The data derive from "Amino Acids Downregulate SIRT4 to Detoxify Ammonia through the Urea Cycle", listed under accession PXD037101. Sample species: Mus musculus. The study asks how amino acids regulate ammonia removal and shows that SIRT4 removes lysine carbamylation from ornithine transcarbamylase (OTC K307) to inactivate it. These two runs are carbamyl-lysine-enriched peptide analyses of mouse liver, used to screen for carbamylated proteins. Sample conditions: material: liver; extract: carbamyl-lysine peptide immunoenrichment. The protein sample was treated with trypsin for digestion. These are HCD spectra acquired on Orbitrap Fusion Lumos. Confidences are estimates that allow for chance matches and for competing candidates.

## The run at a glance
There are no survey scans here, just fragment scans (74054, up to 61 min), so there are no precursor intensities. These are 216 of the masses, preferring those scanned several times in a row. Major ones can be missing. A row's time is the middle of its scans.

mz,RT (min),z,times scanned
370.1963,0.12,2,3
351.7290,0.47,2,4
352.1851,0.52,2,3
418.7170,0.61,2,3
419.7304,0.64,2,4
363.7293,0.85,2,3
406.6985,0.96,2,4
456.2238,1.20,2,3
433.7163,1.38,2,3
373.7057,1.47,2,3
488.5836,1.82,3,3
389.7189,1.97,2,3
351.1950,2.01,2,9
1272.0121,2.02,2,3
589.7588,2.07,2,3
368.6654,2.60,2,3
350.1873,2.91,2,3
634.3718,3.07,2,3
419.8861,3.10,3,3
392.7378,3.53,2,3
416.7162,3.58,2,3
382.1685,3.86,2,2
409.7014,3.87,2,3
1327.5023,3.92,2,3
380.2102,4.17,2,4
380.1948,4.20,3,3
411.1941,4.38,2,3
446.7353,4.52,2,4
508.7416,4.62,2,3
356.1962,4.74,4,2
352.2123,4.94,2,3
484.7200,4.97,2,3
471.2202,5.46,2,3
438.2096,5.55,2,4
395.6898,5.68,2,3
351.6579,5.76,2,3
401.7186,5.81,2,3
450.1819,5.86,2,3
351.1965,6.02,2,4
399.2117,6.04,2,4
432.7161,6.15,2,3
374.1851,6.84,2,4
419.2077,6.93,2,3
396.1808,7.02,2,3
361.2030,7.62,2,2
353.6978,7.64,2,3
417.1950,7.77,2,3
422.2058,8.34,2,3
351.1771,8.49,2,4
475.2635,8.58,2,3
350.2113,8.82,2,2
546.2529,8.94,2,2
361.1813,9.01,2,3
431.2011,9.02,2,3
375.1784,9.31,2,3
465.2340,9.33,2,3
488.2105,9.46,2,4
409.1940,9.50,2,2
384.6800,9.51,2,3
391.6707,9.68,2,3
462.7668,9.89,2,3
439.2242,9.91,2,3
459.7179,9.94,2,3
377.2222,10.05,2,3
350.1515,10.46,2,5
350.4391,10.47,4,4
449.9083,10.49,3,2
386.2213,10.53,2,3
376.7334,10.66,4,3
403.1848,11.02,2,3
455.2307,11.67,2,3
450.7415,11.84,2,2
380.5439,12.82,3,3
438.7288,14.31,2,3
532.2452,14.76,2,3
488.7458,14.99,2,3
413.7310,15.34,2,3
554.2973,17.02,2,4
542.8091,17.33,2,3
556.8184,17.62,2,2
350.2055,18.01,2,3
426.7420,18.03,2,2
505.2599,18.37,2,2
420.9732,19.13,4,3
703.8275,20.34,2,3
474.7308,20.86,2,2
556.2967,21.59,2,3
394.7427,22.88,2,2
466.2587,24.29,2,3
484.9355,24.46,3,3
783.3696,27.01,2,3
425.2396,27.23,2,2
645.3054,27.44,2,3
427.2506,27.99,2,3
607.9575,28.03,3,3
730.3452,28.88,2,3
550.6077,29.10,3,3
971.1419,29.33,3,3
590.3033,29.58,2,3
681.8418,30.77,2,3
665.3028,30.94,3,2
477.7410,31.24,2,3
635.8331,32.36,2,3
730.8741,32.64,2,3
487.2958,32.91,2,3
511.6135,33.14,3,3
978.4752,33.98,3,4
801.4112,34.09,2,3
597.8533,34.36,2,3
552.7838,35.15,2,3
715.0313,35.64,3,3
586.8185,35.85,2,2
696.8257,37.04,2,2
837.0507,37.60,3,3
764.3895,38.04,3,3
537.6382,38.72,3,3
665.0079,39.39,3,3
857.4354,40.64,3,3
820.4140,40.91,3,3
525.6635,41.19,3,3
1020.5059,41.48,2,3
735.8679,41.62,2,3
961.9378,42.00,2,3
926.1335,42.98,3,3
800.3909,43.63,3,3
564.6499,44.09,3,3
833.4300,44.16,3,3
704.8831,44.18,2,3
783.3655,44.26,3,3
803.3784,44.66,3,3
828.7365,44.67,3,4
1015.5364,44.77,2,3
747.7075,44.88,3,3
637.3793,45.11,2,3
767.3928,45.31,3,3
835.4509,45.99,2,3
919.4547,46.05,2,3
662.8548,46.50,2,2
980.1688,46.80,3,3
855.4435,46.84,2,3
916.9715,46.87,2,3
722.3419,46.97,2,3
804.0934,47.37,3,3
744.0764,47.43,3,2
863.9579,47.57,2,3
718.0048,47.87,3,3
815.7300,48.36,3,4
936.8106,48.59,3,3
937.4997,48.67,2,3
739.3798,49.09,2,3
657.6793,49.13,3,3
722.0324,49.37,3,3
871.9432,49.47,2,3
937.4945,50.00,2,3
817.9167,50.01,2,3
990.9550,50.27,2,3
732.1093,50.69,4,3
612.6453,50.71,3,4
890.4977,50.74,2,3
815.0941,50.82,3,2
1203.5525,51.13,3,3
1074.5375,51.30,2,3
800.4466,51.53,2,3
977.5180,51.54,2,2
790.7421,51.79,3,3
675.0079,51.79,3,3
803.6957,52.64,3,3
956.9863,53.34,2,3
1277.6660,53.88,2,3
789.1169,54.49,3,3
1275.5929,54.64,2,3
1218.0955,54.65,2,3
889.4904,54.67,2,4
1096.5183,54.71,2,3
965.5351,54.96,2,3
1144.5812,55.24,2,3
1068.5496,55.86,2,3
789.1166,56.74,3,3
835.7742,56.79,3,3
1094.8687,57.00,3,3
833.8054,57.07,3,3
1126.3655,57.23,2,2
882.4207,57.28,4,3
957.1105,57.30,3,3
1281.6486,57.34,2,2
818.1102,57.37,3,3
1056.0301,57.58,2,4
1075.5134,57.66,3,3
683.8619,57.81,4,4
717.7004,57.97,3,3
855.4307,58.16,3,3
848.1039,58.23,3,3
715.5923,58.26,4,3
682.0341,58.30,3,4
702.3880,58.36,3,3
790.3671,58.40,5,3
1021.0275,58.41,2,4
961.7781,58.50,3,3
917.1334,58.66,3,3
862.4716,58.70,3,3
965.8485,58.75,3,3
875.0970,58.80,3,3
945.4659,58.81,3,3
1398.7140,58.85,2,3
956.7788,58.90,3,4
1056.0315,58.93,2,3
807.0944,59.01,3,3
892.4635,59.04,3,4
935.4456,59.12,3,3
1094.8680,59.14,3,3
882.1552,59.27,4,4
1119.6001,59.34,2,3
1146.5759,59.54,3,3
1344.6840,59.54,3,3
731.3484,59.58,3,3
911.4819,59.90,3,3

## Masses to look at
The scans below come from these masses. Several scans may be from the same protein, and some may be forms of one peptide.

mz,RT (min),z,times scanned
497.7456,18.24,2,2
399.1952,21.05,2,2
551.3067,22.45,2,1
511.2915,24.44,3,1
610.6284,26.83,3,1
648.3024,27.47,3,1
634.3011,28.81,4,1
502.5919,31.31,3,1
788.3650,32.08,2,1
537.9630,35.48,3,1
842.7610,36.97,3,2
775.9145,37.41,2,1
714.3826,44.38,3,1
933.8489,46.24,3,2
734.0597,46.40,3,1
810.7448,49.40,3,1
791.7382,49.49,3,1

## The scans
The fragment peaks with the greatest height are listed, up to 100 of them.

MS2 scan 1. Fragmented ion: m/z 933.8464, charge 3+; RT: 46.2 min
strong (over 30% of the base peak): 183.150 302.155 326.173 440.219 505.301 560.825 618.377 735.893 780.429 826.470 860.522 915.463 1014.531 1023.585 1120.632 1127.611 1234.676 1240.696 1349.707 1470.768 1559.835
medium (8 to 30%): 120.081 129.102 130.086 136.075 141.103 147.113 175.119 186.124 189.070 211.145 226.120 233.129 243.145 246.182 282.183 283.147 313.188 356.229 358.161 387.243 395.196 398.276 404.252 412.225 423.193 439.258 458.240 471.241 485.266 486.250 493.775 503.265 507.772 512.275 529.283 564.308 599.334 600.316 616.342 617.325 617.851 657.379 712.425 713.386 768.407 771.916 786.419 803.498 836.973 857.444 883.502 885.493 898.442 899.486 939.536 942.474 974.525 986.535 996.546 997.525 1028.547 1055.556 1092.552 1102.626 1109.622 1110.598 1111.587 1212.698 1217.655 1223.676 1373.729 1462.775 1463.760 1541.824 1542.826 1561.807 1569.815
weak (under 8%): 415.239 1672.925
Top candidate: MGLINKEEVLLPLDNPYGK(+57.02)ITGTVK [90%]
Peak labels: y1-H2O (129.102) | y1-NH3 (130.086) | immonium Y (136.075) | y1 (147.113) | internal LP-CO (183.150) | b2 (189.070) | internal LP (211.145) | internal NK (243.145) | y2 (246.182) | b3 (302.155) | internal PLD (326.173) | internal INK (356.229) | internal EEV (358.161) | a4 (387.243) | y4 (404.252) | b4 (415.239) | internal LPLD (439.258) | b8^2+ (458.240) | internal PYGK(+57.02) (503.265) | y5 (505.301) | b9^2+ (507.772) | b5 (529.283) | y10^2+ (560.825) | b10^2+ (564.308) | internal PYGK(+57.02)I (616.342) | y11^2+ (617.851) | y6 (618.377) | b6 (657.379) | b7-H2O (768.407) | y14-NH3^2+ (771.916) | y14^2+ (780.429) | b7 (786.419) | y7 (803.498) | y15^2+ (836.973) | y8 (860.522) | b8-NH3 (898.442) | b8 (915.463) | a9 (986.535) | b9 (1014.531) | y9 (1023.585) | y10-H2O (1102.626) | b10-H2O (1109.622) | b10-NH3 (1110.598) | y10 (1120.632) | b10 (1127.611) | a11 (1212.698) | y11-NH3 (1217.655) | b11-NH3 (1223.676) | y11 (1234.676) | b11 (1240.696) | y12 (1349.707) | y13 (1462.775) | y14-H2O (1541.824) | y14-NH3 (1542.826) | y14 (1559.835) | y15 (1672.925)

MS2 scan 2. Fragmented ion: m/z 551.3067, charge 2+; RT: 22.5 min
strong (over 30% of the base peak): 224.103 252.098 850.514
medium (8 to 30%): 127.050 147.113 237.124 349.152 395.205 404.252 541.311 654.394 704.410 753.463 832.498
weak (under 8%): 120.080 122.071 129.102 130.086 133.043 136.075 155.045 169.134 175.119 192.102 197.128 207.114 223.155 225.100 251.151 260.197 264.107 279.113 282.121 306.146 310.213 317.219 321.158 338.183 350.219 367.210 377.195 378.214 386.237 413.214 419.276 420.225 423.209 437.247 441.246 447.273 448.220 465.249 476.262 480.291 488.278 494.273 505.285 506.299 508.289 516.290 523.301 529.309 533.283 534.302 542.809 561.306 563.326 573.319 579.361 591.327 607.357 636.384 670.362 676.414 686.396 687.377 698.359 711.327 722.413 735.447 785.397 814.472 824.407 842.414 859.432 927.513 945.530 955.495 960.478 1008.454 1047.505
Top candidate: N(-17.03)GPPVIHSGIK [70%]
Peak labels: a2 (127.050) | y1-H2O (129.102) | y1-NH3 (130.086) | y1 (147.113) | b2 (155.045) | internal PV-CO (169.134) | internal PV (197.128) | internal IH-CO (223.155) | a3 (224.103) | internal HS (225.100) | internal IH (251.151) | b3 (252.098) | y2 (260.197) | internal HSG-H2O (264.107) | internal HSG (282.121) | internal PVI (310.213) | y3 (317.219) | a4 (321.158) | internal IHS (338.183) | b4 (349.152) | internal VIH (350.219) | y4-H2O (386.237) | internal IHSG (395.205) | y4 (404.252) | a5 (420.225) | internal PVIH (447.273) | b5 (448.220) | y5-H2O (523.301) | internal PVIHS (534.302) | y5 (541.311) | b6 (561.306) | internal PVIHSG (591.327) | y6-H2O (636.384) | y6 (654.394) | b7 (698.359) | y7-H2O (735.447) | y7 (753.463) | b8 (785.397) | b9-H2O (824.407) | y8-H2O (832.498) | b9 (842.414) | y8 (850.514) | a10 (927.513) | b10 (955.495)

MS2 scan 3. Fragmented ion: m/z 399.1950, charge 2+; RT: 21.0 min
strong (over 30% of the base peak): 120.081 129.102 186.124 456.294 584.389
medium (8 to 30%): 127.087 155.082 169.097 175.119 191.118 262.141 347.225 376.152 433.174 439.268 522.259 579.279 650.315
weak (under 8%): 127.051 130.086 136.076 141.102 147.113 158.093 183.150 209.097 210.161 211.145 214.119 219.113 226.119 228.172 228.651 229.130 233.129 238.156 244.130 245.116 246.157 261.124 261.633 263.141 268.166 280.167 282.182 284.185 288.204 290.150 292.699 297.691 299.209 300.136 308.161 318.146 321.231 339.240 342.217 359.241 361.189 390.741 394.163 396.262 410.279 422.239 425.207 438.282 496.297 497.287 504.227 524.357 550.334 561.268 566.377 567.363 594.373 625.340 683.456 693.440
Top candidate: FAGPYDK [99%]
Peak labels: immonium F (120.081) | y1-H2O (129.102) | y1-NH3 (130.086) | immonium Y (136.076) | y1 (147.113) | a2 (191.118) | b2 (219.113) | internal AGP (226.119) | y2-H2O (244.130) | y2-NH3 (245.116) | y4^2+ (261.633) | y2 (262.141) | internal GPY (318.146) | internal PYD (376.152) | y3 (425.207) | internal GPYD (433.174) | y4 (522.259) | y5-H2O (561.268) | y5 (579.279) | y6 (650.315)

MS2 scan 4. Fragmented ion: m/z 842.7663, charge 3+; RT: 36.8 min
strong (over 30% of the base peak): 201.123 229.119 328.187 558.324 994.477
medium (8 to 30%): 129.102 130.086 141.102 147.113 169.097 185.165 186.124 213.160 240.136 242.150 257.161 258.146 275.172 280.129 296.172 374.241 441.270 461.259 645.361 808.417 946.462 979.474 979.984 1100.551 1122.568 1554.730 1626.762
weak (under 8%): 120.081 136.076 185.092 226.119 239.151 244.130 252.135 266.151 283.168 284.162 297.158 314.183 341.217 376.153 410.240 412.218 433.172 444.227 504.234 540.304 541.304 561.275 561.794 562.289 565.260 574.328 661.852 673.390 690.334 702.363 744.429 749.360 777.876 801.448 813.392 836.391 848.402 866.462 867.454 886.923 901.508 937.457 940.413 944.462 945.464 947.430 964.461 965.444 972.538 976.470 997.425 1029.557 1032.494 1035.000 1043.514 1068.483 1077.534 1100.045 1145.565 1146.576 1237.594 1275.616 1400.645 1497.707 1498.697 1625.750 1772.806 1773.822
Top candidate: DIVLQK(+57.02)FAGPYDKGEYSPSVQK [90%]
Peak labels: immonium F (120.081) | y1-H2O (129.102) | y1-NH3 (130.086) | immonium Y (136.076) | y1 (147.113) | internal SP (185.092) | internal IV-CO (185.165) | internal KG (186.124) | a2 (201.123) | internal IV (213.160) | internal AGP (226.119) | b2 (229.119) | internal LQ (242.150) | internal DK (244.130) | y2-H2O (257.161) | y2-NH3 (258.146) | y2 (275.172) | y6-H2O^2+ (314.183) | b3 (328.187) | internal VLQ (341.217) | y3 (374.241) | internal PSVQ (412.218) | internal GPYD (433.172) | b4 (441.270) | y5-H2O (540.304) | y5-NH3 (541.304) | y5 (558.324) | y10^2+ (561.794) | internal LQK(+57.02)F (574.328) | y6 (645.361) | y13^2+ (749.360) | y14^2+ (777.876) | y7 (808.417) | y15^2+ (813.392) | y16^2+ (886.923) | b7 (901.508) | y8 (937.457) | b8 (972.538) | y9-H2O (976.470) | y17^2+ (979.474) | y17^2+ isotope (979.984) | y9 (994.477) | b9 (1029.557) | y18-NH3^2+ (1035.000) | y18^2+ (1043.514) | y19^2+ (1100.045) | y19^2+ isotope (1100.551) | y10 (1122.568) | y11 (1237.594) | y12 (1400.645) | y13 (1497.707) | y13 isotope (1498.697) | y14 (1554.730) | y15 (1625.750) | y15 isotope (1626.762) | y16 (1772.806) | y16 isotope (1773.822)

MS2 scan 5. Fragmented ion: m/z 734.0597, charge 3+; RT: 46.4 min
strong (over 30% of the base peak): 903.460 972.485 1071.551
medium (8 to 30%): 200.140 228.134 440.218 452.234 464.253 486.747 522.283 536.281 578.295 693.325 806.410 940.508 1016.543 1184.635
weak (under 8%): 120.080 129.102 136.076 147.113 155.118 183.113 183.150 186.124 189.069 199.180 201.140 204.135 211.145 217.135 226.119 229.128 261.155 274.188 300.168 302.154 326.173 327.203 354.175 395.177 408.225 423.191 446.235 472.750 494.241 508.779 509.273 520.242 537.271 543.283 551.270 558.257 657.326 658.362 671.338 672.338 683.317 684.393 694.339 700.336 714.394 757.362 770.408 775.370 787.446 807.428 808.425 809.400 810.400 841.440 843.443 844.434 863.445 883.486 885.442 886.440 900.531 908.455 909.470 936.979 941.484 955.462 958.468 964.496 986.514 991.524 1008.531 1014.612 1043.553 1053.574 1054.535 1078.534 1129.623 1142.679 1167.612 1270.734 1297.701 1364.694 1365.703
Compared with scan 1, the neutral mass is about 599.36 Da lighter. Recurring here: that scan's b2, b3 and y1. Shifted by that mass: that scan's y7 to 204.135 (y2 here).
Top candidate: MGLINK(+57.02)EEVLLPLDNPYGK [70%]
Peak labels: y1-H2O (129.102) | immonium Y (136.076) | y1 (147.113) | internal LP-CO (183.150) | y2-H2O (186.124) | b2 (189.069) | internal IN-CO (200.140) | internal IN-CO isotope (201.140) | y2 (204.135) | internal LP (211.145) | internal IN (228.134) | internal NK(+57.02) (300.168) | b3 (302.154) | internal PLD (326.173) | internal PLDN (440.218) | y8^2+ (452.234) | y4 (464.253) | b8^2+ (486.747) | y9^2+ (508.779) | b9^2+ (536.281) | internal PLDNP (537.271) | internal K(+57.02)EEV (543.283) | internal NK(+57.02)EE (558.257) | y5 (578.295) | y6 (693.325) | internal PLDNPY (700.336) | b6 (714.394) | y7 (806.410) | b7 (843.443) | y8-H2O (885.442) | y8-NH3 (886.440) | y8 (903.460) | b8-NH3 (955.462) | b8 (972.485) | y9 (1016.543) | a9 (1043.553) | b9-NH3 (1054.535) | b9 (1071.551) | y10 (1129.623) | b10-NH3 (1167.612) | b10 (1184.635)

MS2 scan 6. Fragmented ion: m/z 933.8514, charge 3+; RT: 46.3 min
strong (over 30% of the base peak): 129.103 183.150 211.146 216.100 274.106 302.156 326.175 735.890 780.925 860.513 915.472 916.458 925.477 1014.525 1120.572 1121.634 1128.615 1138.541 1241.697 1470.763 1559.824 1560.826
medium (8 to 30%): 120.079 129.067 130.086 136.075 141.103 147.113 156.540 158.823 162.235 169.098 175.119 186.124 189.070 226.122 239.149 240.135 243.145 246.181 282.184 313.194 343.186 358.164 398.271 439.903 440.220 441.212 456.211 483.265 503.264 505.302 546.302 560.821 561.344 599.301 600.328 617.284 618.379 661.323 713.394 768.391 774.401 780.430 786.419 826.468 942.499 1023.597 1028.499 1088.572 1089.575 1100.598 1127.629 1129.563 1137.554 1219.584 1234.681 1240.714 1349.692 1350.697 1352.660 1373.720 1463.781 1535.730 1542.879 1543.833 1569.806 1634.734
The same precursor as scan 1 and at about the same time. Recurring here: scan 1's y6, y8, y9, y10^2+, y11, y12, y14 and y14^2+.
Top candidate: MGLINKEEVLLPLDNPYGK(+57.02)ITGTVK [75%]
Peak labels: y1-H2O (129.103) | y1-NH3 (130.086) | immonium Y (136.075) | y1 (147.113) | b2 (189.070) | y2 (246.181) | b3 (302.156) | internal PLD (326.175) | internal EEV (358.164) | internal PYGK(+57.02) (503.264) | y5 (505.302) | y10^2+ (560.821) | y6 (618.379) | y14^2+ (780.430) | b7 (786.419) | y8 (860.513) | b8 (915.472) | b9 (1014.525) | y9 (1023.597) | b10 (1127.629) | y11 (1234.681) | b11 (1240.714) | y12 (1349.692) | y12 isotope (1350.697) | y14 (1559.824) | y14 isotope (1560.826)

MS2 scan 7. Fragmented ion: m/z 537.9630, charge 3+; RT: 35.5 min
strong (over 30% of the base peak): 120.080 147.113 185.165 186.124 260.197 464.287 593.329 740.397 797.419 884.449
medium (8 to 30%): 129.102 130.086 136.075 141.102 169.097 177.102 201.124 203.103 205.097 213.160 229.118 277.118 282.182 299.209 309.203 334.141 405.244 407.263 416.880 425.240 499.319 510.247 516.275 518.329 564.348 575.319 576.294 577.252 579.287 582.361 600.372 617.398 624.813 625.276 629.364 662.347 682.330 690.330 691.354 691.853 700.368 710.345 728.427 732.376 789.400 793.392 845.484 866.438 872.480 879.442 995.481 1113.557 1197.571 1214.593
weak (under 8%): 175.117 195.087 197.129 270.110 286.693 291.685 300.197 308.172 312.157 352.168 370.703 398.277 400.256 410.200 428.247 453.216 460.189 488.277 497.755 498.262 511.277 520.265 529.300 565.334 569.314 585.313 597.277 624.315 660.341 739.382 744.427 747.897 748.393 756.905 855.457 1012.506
Top candidate: VLK(+57.02)TTQSGFEGFLK [90%]
Peak labels: immonium F (120.080) | y1-H2O (129.102) | y1-NH3 (130.086) | y1 (147.113) | internal GF-CO (177.102) | a2 (185.165) | internal TT (203.103) | internal GF (205.097) | b2 (213.160) | y2 (260.197) | internal FE (277.118) | b5-H2O^2+ (291.685) | internal LK(+57.02) (299.209) | internal GFE (334.141) | y6^2+ (370.703) | b3 (398.277) | internal LK(+57.02)T (400.256) | y3 (407.263) | y4 (464.287) | y9-H2O^2+ (497.755) | b4 (499.319) | internal K(+57.02)TTQ (516.275) | y5-H2O (575.319) | y5-NH3 (576.294) | b5-H2O (582.361) | y5 (593.329) | b5 (600.372) | y12-H2O^2+ (691.354) | y12-NH3^2+ (691.853) | y12^2+ (700.368) | b6 (728.427) | y6 (740.397) | y13-H2O^2+ (747.897) | y13-NH3^2+ (748.393) | y13^2+ (756.905) | y7 (797.419) | b8-NH3 (855.457) | y8-H2O (866.438) | b8 (872.480) | y8 (884.449) | y9-NH3 (995.481) | y9 (1012.506) | y10 (1113.557) | y11-NH3 (1197.571) | y11 (1214.593)

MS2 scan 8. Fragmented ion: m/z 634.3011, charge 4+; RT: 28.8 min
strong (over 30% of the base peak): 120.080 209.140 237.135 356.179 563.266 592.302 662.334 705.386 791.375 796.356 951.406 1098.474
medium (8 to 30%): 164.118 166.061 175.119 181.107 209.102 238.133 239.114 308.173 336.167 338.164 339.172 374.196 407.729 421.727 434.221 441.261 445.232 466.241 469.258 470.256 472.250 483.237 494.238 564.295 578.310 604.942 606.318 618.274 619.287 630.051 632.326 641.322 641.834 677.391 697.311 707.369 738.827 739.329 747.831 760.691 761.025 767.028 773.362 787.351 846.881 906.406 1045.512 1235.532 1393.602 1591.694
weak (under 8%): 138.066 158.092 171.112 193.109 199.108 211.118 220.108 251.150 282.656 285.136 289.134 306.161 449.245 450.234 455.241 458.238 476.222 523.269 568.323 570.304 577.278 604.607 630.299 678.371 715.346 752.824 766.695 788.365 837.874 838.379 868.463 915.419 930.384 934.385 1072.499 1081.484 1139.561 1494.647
Top candidate: HVHAFIHTPTGTHFC(+57.02)EVEQMR [99%]
Peak labels: immonium F (120.080) | y1-NH3 (158.092) | internal TP-CO (171.112) | y1 (175.119) | internal TP (199.108) | y3-NH3^2+ (209.102) | a2 (209.140) | internal HT-CO (211.118) | b2 (237.135) | internal HT (239.114) | internal IH (251.150) | internal HF (285.136) | y2-NH3 (289.134) | y2 (306.161) | internal VHA (308.173) | internal HTP (336.167) | b3-H2O (356.179) | b3 (374.196) | b7^2+ (421.727) | y3 (434.221) | b4 (445.232) | internal VHAF (455.241) | internal HAFI (469.258) | b8^2+ (472.250) | internal PTGTH (494.238) | y4 (563.266) | b5 (592.302) | y9^2+ (618.274) | parent-NH3^4+ (630.051) | parent-NH3^4+ isotope (630.299) | b12-H2O^2+ (641.322) | y5 (662.334) | a6 (677.391) | y11^2+ (697.311) | b6 (705.386) | y12-H2O^2+ (738.827) | y12-H2O^2+ isotope (739.329) | y12^2+ (747.831) | y19^3+ (766.695) | y19^3+ isotope (767.028) | y6-H2O (773.362) | y6 (791.375) | y13^2+ (796.356) | y14-H2O^2+ (837.874) | y14-H2O^2+ isotope (838.379) | y14^2+ (846.881) | y15-H2O^2+ (906.406) | y15^2+ (915.419) | y7-NH3 (934.385) | y7 (951.406) | y18-NH3^2+ (1072.499) | y8 (1098.474) | y9 (1235.532) | y11 (1393.602) | y12 (1494.647) | y13 (1591.694)

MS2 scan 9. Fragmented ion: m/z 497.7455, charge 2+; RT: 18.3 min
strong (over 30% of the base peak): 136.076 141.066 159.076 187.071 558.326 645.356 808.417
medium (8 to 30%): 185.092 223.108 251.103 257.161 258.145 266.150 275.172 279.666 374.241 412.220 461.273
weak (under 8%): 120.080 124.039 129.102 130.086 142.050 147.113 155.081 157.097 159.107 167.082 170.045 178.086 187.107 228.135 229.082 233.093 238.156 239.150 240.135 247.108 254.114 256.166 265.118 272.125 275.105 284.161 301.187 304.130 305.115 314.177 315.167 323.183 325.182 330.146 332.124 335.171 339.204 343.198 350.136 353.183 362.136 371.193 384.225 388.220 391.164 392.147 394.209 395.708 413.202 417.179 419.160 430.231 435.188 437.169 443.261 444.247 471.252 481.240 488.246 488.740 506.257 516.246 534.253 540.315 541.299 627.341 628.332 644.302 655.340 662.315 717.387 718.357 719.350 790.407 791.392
Relative to scan 4, the neutral mass is about 1531.80 Da lighter. The peaks in common include that scan's y1, y2, y3, y5, y6 and y7.
Top candidate: GEYSPSVQK [99%]
Peak labels: y1-H2O (129.102) | y1-NH3 (130.086) | immonium Y (136.076) | y1 (147.113) | internal SP-CO (157.097) | a2 (159.076) | internal SP-H2O (167.082) | internal SP (185.092) | b2 (187.071) | internal SV (187.107) | internal YS-CO (223.108) | internal VQ (228.135) | internal YS-H2O (233.093) | internal YS (251.103) | internal SPS-H2O (254.114) | y2-H2O (257.161) | y2-NH3 (258.145) | internal PSV-H2O (266.150) | internal SPS (272.125) | y2 (275.172) | y5^2+ (279.666) | internal PSV (284.161) | y6-H2O^2+ (314.177) | internal SVQ (315.167) | y6^2+ (323.183) | b3-H2O (332.124) | b3 (350.136) | internal SPSV (371.193) | y3 (374.241) | y7-H2O^2+ (395.708) | internal PSVQ (412.220) | b4-H2O (419.160) | internal YSPS (435.188) | b4 (437.169) | y4-H2O (443.261) | y4-NH3 (444.247) | y4 (461.273) | parent-H2O^2+ (488.740) | y5-H2O (540.315) | y5-NH3 (541.299) | y5 (558.326) | y6-H2O (627.341) | y6-NH3 (628.332) | y6 (645.356) | y7-H2O (790.407) | y7-NH3 (791.392) | y7 (808.417)

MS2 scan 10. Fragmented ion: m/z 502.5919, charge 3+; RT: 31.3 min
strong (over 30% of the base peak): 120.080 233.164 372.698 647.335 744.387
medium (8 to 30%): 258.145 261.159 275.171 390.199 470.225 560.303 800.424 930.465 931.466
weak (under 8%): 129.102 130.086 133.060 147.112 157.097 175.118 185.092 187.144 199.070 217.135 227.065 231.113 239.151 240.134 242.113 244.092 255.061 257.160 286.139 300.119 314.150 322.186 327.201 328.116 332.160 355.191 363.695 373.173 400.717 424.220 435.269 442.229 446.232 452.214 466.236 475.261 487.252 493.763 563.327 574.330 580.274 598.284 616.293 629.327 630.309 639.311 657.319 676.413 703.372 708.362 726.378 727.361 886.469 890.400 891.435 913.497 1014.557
Top candidate: DQFTTLPEVK(+57.02)DR [40%]
Peak labels: immonium F (120.080) | y1 (175.118) | b2-NH3 (227.065) | b2 (244.092) | y6^2+ (400.717) | y3 (475.261) | y4 (574.330) | b11-H2O^2+ (657.319) | y5 (703.372) | y6 (800.424) | y8 (1014.557)

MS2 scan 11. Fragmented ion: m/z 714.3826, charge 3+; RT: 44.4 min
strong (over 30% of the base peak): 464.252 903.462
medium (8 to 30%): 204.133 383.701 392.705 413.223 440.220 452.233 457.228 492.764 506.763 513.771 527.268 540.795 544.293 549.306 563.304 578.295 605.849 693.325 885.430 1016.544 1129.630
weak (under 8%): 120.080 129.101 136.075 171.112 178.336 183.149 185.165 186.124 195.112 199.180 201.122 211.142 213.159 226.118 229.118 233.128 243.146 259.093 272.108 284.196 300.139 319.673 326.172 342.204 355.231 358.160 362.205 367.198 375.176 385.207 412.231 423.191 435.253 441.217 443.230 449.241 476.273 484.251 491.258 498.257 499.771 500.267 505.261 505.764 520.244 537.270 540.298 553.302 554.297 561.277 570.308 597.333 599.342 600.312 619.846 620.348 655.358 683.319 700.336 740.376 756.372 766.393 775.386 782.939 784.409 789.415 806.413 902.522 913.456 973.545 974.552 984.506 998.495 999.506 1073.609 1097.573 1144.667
Top candidate: unassigned

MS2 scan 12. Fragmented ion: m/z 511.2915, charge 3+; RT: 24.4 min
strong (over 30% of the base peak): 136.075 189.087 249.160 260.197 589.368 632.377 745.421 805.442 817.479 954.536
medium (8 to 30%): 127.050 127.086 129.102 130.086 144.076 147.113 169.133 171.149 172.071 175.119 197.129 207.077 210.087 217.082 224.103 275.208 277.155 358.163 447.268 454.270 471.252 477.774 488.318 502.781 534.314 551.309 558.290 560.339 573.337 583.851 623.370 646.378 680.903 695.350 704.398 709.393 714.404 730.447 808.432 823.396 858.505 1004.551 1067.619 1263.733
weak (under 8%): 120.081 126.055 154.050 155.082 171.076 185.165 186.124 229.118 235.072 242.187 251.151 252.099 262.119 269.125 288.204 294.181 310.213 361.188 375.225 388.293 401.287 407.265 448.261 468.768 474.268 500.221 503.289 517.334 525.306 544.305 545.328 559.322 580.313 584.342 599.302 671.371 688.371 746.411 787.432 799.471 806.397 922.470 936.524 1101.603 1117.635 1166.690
Top candidate: NGPPVIHSGIK(+57.02)DLK [90%]
Peak labels: y1-H2O (129.102) | y1-NH3 (130.086) | a2 (144.076) | y1 (147.113) | b2 (172.071) | y2-H2O (242.187) | b3-NH3 (252.099) | y2 (260.197) | b3 (269.125) | internal PPV (294.181) | internal PVI (310.213) | y3 (375.225) | internal PPVI (407.265) | y12^3+ (454.270) | y8-H2O^2+ (468.768) | y8^2+ (477.774) | y9-H2O^2+ (525.306) | y9^2+ (534.314) | y4 (560.339) | y10^2+ (583.851) | y11-H2O^2+ (623.370) | y11^2+ (632.377) | y12^2+ (680.903) | y6 (730.447) | y7-H2O (799.471) | y7 (817.479) | y8-H2O (936.524) | y8 (954.536) | y9 (1067.619) | y10 (1166.690) | y11 (1263.733)

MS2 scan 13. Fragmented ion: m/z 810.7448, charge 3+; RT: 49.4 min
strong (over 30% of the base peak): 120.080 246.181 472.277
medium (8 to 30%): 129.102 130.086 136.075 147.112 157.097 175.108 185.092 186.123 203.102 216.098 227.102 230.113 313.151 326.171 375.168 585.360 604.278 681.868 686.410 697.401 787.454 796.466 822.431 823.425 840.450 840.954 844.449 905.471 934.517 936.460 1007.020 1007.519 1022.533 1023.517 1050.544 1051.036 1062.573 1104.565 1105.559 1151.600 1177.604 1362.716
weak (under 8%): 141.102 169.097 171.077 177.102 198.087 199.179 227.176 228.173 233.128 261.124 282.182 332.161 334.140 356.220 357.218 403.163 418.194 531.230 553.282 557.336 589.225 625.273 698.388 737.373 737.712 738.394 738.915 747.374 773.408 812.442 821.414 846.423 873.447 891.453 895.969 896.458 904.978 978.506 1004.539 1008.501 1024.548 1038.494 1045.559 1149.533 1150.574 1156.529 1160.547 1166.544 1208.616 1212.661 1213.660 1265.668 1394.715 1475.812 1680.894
Top candidate: TTQSGFEGFLK(+57.02)DQFTTLPEVK [90%]
Peak labels: immonium F (120.080) | y1-H2O (129.102) | y1-NH3 (130.086) | y1 (147.112) | a2 (175.108) | b2-H2O (185.092) | internal QS-H2O (198.087) | b2 (203.102) | internal QS (216.098) | internal PE (227.102) | internal TQ (230.113) | y2 (246.181) | b3-H2O (313.151) | internal PEV (326.171) | internal GFE (334.140) | y3-H2O (357.218) | b4 (418.194) | y4 (472.277) | y5 (585.360) | b6-H2O (604.278) | y11^2+ (681.868) | y6 (686.410) | y7 (787.454) | y14^2+ (840.450) | y14^2+ isotope (840.954) | y15-H2O^2+ (895.969) | y15-NH3^2+ (896.458) | y15^2+ (904.978) | y8 (934.517) | y16^2+ (978.506) | y17^2+ (1007.020) | y17^2+ isotope (1007.519) | y9-NH3 (1045.559) | y18^2+ (1050.544) | y18^2+ isotope (1051.036) | y9 (1062.573) | y19-H2O^2+ (1105.559) | y10 (1177.604) | y11 (1362.716) | y12 (1475.812)

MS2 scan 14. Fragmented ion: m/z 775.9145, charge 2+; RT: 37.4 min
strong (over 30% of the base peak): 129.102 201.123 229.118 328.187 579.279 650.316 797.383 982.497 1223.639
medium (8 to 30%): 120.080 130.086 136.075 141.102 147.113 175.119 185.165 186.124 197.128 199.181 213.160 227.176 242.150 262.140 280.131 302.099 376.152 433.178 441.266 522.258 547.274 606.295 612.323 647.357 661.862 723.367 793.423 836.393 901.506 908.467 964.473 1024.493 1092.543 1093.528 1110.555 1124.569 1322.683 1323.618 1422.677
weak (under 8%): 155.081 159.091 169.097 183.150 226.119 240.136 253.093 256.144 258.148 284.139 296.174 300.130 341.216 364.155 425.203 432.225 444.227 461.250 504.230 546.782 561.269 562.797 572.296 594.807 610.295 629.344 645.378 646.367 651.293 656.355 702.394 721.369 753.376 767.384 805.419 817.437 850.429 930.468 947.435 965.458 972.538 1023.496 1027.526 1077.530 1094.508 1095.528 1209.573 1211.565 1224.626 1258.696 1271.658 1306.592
Against scan 3, this peptide measures about 753.44 Da heavier. Shared peaks include scan 3's y1, y2, y3, y4, y5 and y6. Shifted by that mass: scan 3's b2 to 972.538 (b8 here).
Top candidate: DIVLQK(+57.02)FAGPYDK [90%]
Peak labels: immonium F (120.080) | y1-H2O (129.102) | y1-NH3 (130.086) | immonium Y (136.075) | y1 (147.113) | internal GP (155.081) | internal IV-CO (185.165) | a2 (201.123) | internal IV (213.160) | internal AGP (226.119) | b2 (229.118) | internal LQ (242.150) | y2 (262.140) | b3 (328.187) | internal VLQ (341.216) | internal PYD (376.152) | y3 (425.203) | b4 (441.266) | internal QK(+57.02)F (461.250) | y4 (522.258) | y9-H2O^2+ (546.782) | y9-NH3^2+ (547.274) | y5-H2O (561.269) | y5 (579.279) | y10^2+ (612.323) | y6 (650.316) | y11^2+ (661.862) | y7 (797.383) | b7 (901.506) | y8-H2O (964.473) | y8-NH3 (965.458) | b8 (972.538) | y8 (982.497) | y9-H2O (1092.543) | y9-NH3 (1093.528) | y9 (1110.555) | y10 (1223.639) | b11-H2O (1271.658)

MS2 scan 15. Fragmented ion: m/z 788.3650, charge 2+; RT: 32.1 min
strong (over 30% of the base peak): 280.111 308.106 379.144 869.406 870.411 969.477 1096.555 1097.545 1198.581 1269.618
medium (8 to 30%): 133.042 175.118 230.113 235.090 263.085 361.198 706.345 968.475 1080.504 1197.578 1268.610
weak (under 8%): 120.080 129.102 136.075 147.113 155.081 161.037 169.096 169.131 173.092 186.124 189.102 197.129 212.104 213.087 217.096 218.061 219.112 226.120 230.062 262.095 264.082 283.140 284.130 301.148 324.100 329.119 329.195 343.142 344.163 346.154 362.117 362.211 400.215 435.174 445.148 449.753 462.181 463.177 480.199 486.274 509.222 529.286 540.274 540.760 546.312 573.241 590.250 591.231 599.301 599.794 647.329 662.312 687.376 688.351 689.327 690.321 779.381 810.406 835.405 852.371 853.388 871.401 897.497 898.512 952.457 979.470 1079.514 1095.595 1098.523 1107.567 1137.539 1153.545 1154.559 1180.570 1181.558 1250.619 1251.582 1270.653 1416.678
Top candidate: C(+57.02)FATQVYC(+57.02)K(+57.02)WR [90%]
Peak labels: immonium F (120.080) | a1 (133.042) | immonium Y (136.075) | internal AT-H2O (155.081) | internal AT (173.092) | y1 (175.118) | internal TQ-H2O (212.104) | internal FA (219.112) | internal TQ (230.113) | a2 (280.111) | internal ATQ-H2O (283.140) | internal ATQ (301.148) | b2 (308.106) | internal YC(+57.02) (324.100) | internal C(+57.02)K(+57.02) (346.154) | y2 (361.198) | b3 (379.144) | b4-H2O (462.181) | b4 (480.199) | y3-NH3 (529.286) | y3 (546.312) | b5-H2O (590.250) | b5-NH3 (591.231) | y8^2+ (599.301) | y4-NH3 (689.327) | y4 (706.345) | b7-H2O (852.371) | y5 (869.406) | y5 isotope (870.411) | y6 (968.475) | y7-NH3 (1079.514) | y7 (1096.555) | y8-NH3 (1180.570) | y8 (1197.578) | y9-H2O (1250.619) | y9-NH3 (1251.582) | y9 (1268.610)

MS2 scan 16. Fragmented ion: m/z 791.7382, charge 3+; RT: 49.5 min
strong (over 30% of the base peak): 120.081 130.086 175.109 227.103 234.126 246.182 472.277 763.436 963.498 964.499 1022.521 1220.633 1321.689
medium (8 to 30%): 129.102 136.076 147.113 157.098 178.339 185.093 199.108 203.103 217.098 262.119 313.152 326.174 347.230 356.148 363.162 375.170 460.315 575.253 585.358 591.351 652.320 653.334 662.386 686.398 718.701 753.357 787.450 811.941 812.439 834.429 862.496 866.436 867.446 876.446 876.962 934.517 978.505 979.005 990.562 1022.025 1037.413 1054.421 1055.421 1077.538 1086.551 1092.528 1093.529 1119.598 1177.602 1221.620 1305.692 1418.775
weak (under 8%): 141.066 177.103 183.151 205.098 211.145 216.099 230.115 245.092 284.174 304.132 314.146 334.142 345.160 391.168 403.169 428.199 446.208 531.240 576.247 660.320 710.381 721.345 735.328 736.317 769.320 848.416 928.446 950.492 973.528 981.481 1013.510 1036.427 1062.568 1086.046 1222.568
Against scan 13, the neutral mass is about 57.02 Da lighter. Shared peaks include scan 13's y2, y4, y5, y6, y7, y8, y9 and y10. Shifted by that mass, divided by the ion's charge: that scan's y11 to 1305.692, y12 to 1418.775, y14^2+ to 811.941, y17^2+ to 978.505, y18^2+ to 1022.025.
Top candidate: TTQSGFEGFLKDQFTTLPEVK [99%]
Peak labels: immonium F (120.081) | y1-H2O (129.102) | y1-NH3 (130.086) | y1 (147.113) | a2 (175.109) | b2-H2O (185.093) | b2 (203.103) | y2 (246.182) | y5-H2O^2+ (284.174) | b3-H2O (313.152) | y4 (472.277) | y5 (585.358) | y6 (686.398) | y7 (787.450) | y14^2+ (811.941) | y14^2+ isotope (812.439) | y15-H2O^2+ (867.446) | y15^2+ (876.446) | y8 (934.517) | y17^2+ (978.505) | y17^2+ isotope (979.005) | y18-NH3^2+ (1013.510) | y18^2+ (1022.025) | y18^2+ isotope (1022.521) | y9 (1062.568) | y19-NH3^2+ (1077.538) | y19^2+ (1086.046) | y19^2+ isotope (1086.551) | y10 (1177.602) | y11 (1305.692) | y12 (1418.775)
Apparently also in the isolation window: NFTTEQVTAMLLSK (2+, m/z 791.91): b2 (262.119) | y3 (347.230) | b3 (363.162) | y5 (591.351) | y6 (662.386) | y7 (763.436) | y8 (862.496) | y9 (990.562) | y10 (1119.598) | y12 (1321.689)

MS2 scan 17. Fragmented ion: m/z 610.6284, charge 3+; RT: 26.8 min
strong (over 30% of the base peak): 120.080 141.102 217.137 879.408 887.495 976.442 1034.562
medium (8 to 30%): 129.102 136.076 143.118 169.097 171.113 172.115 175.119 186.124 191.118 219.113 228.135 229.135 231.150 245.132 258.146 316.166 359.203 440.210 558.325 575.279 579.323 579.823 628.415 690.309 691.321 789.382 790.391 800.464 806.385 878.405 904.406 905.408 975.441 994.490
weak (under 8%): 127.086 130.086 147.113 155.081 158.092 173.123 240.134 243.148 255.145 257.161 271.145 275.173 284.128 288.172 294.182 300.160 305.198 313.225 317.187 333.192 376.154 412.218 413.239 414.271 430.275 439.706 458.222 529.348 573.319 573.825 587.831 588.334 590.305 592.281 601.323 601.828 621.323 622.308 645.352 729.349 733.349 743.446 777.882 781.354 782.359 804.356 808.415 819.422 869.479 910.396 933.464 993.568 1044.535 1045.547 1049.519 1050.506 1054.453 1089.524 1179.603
Relative to scan 4, this peptide measures about 696.41 Da lighter. Recurring here: scan 4's y1, y2, y5, y6, y7 and y9.
Top candidate: FAGPYDK(+57.02)GEYSPSVQK [75%]
Peak labels: immonium F (120.080) | y1-H2O (129.102) | y1-NH3 (130.086) | immonium Y (136.076) | y1 (147.113) | a2 (191.118) | b2 (219.113) | y2-H2O (257.161) | y2-NH3 (258.146) | y2 (275.173) | y5 (558.325) | y10^2+ (590.305) | y6 (645.352) | y12^2+ (729.349) | y13^2+ (777.882) | y14^2+ (806.385) | y7 (808.415) | y9 (994.490) | y10 (1179.603)

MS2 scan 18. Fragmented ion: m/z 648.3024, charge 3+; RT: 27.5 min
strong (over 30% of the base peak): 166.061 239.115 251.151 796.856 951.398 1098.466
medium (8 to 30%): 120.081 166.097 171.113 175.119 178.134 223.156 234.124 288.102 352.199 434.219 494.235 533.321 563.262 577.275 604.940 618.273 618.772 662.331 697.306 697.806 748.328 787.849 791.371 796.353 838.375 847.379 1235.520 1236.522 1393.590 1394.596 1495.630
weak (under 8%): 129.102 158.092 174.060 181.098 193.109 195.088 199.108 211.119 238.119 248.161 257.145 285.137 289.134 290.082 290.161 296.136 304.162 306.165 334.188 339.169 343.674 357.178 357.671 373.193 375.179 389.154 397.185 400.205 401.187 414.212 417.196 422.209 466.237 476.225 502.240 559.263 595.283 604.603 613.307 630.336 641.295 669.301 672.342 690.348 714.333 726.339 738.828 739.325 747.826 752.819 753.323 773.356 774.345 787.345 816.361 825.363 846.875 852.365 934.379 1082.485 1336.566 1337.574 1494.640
Relative to scan 8, the neutral mass is about 591.29 Da lighter. The peaks in common include scan 8's y9, y9^2+, y11, y11^2+, y12, y12^2+, y13^2+ and y14^2+.
Top candidate: IHTPTGTHFC(+57.02)EVEQMR [99%]
Peak labels: immonium F (120.081) | y1-NH3 (158.092) | internal TP-CO (171.113) | y1 (175.119) | internal TP-H2O (181.098) | internal TP (199.108) | internal HT-CO (211.119) | a2 (223.156) | internal HT (239.115) | b2 (251.151) | y2-NH3 (289.134) | internal C(+57.02)E (290.082) | internal GTH (296.136) | b6^2+ (304.162) | y2 (306.165) | b3-H2O (334.188) | internal VEQ-H2O (339.169) | b3 (352.199) | internal VEQ (357.178) | internal TGTH (397.185) | b8-H2O^2+ (414.212) | y3-NH3 (417.196) | y3 (434.219) | internal PTGTH (494.235) | y4 (563.262) | y9^2+ (618.273) | y9^2+ isotope (618.772) | b11^2+ (641.295) | y5 (662.331) | b7-H2O (690.348) | y11^2+ (697.306) | y11^2+ isotope (697.806) | y12-H2O^2+ (738.828) | y12-NH3^2+ (739.325) | y12^2+ (747.826) | y6-H2O (773.356) | y6-NH3 (774.345) | y13-H2O^2+ (787.345) | y13-NH3^2+ (787.849) | y6 (791.371) | y13^2+ (796.353) | y14-NH3^2+ (838.375) | y14^2+ (846.875) | y7-NH3 (934.379) | y7 (951.398) | y8 (1098.466) | y9 (1235.520) | y9 isotope (1236.522) | y10 (1336.566) | y10 isotope (1337.574) | y11 (1393.590) | y11 isotope (1394.596) | y12 (1494.640)

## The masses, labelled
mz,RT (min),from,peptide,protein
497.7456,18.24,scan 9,GEYSPSVQK,Uox
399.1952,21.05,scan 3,FAGPYDK,Uox
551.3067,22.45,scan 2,N(-17.03)GPPVIHSGIK (uncertain),"Uox, if the peptide is right"
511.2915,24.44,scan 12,NGPPVIHSGIK(+57.02)DLK,Uox
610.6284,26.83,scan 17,FAGPYDK(+57.02)GEYSPSVQK (uncertain),"Uox, if the peptide is right"
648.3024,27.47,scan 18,IHTPTGTHFC(+57.02)EVEQMR,Uox
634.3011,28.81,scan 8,HVHAFIHTPTGTHFC(+57.02)EVEQMR,Uox
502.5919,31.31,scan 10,DQFTTLPEVK(+57.02)DR (only a guess),"Uox, if the peptide is right"
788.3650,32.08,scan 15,C(+57.02)FATQVYC(+57.02)K(+57.02)WR,Uox
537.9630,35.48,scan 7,VLK(+57.02)TTQSGFEGFLK,Uox
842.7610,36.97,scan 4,DIVLQK(+57.02)FAGPYDKGEYSPSVQK,Uox
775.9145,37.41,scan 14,DIVLQK(+57.02)FAGPYDK,Uox
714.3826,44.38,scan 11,no label,-
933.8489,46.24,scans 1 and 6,MGLINKEEVLLPLDNPYGK(+57.02)ITGTVK,Uox
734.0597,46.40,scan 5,MGLINK(+57.02)EEVLLPLDNPYGK (uncertain),"Uox, if the peptide is right"
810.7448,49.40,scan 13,TTQSGFEGFLK(+57.02)DQFTTLPEVK,Uox
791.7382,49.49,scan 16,TTQSGFEGFLKDQFTTLPEVK,Uox

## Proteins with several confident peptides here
- Scans 1, 3, 4, 7, 8, 9, 12, 13, 14, 15, 16 and 18: 11 peptides of Uricase (Uox, P25688). These scans cover residues 127-185, 188-198, 215-236 and 272-296 of its 303 residues. Scans 2, 5, 6, 10 and 17 may belong here too.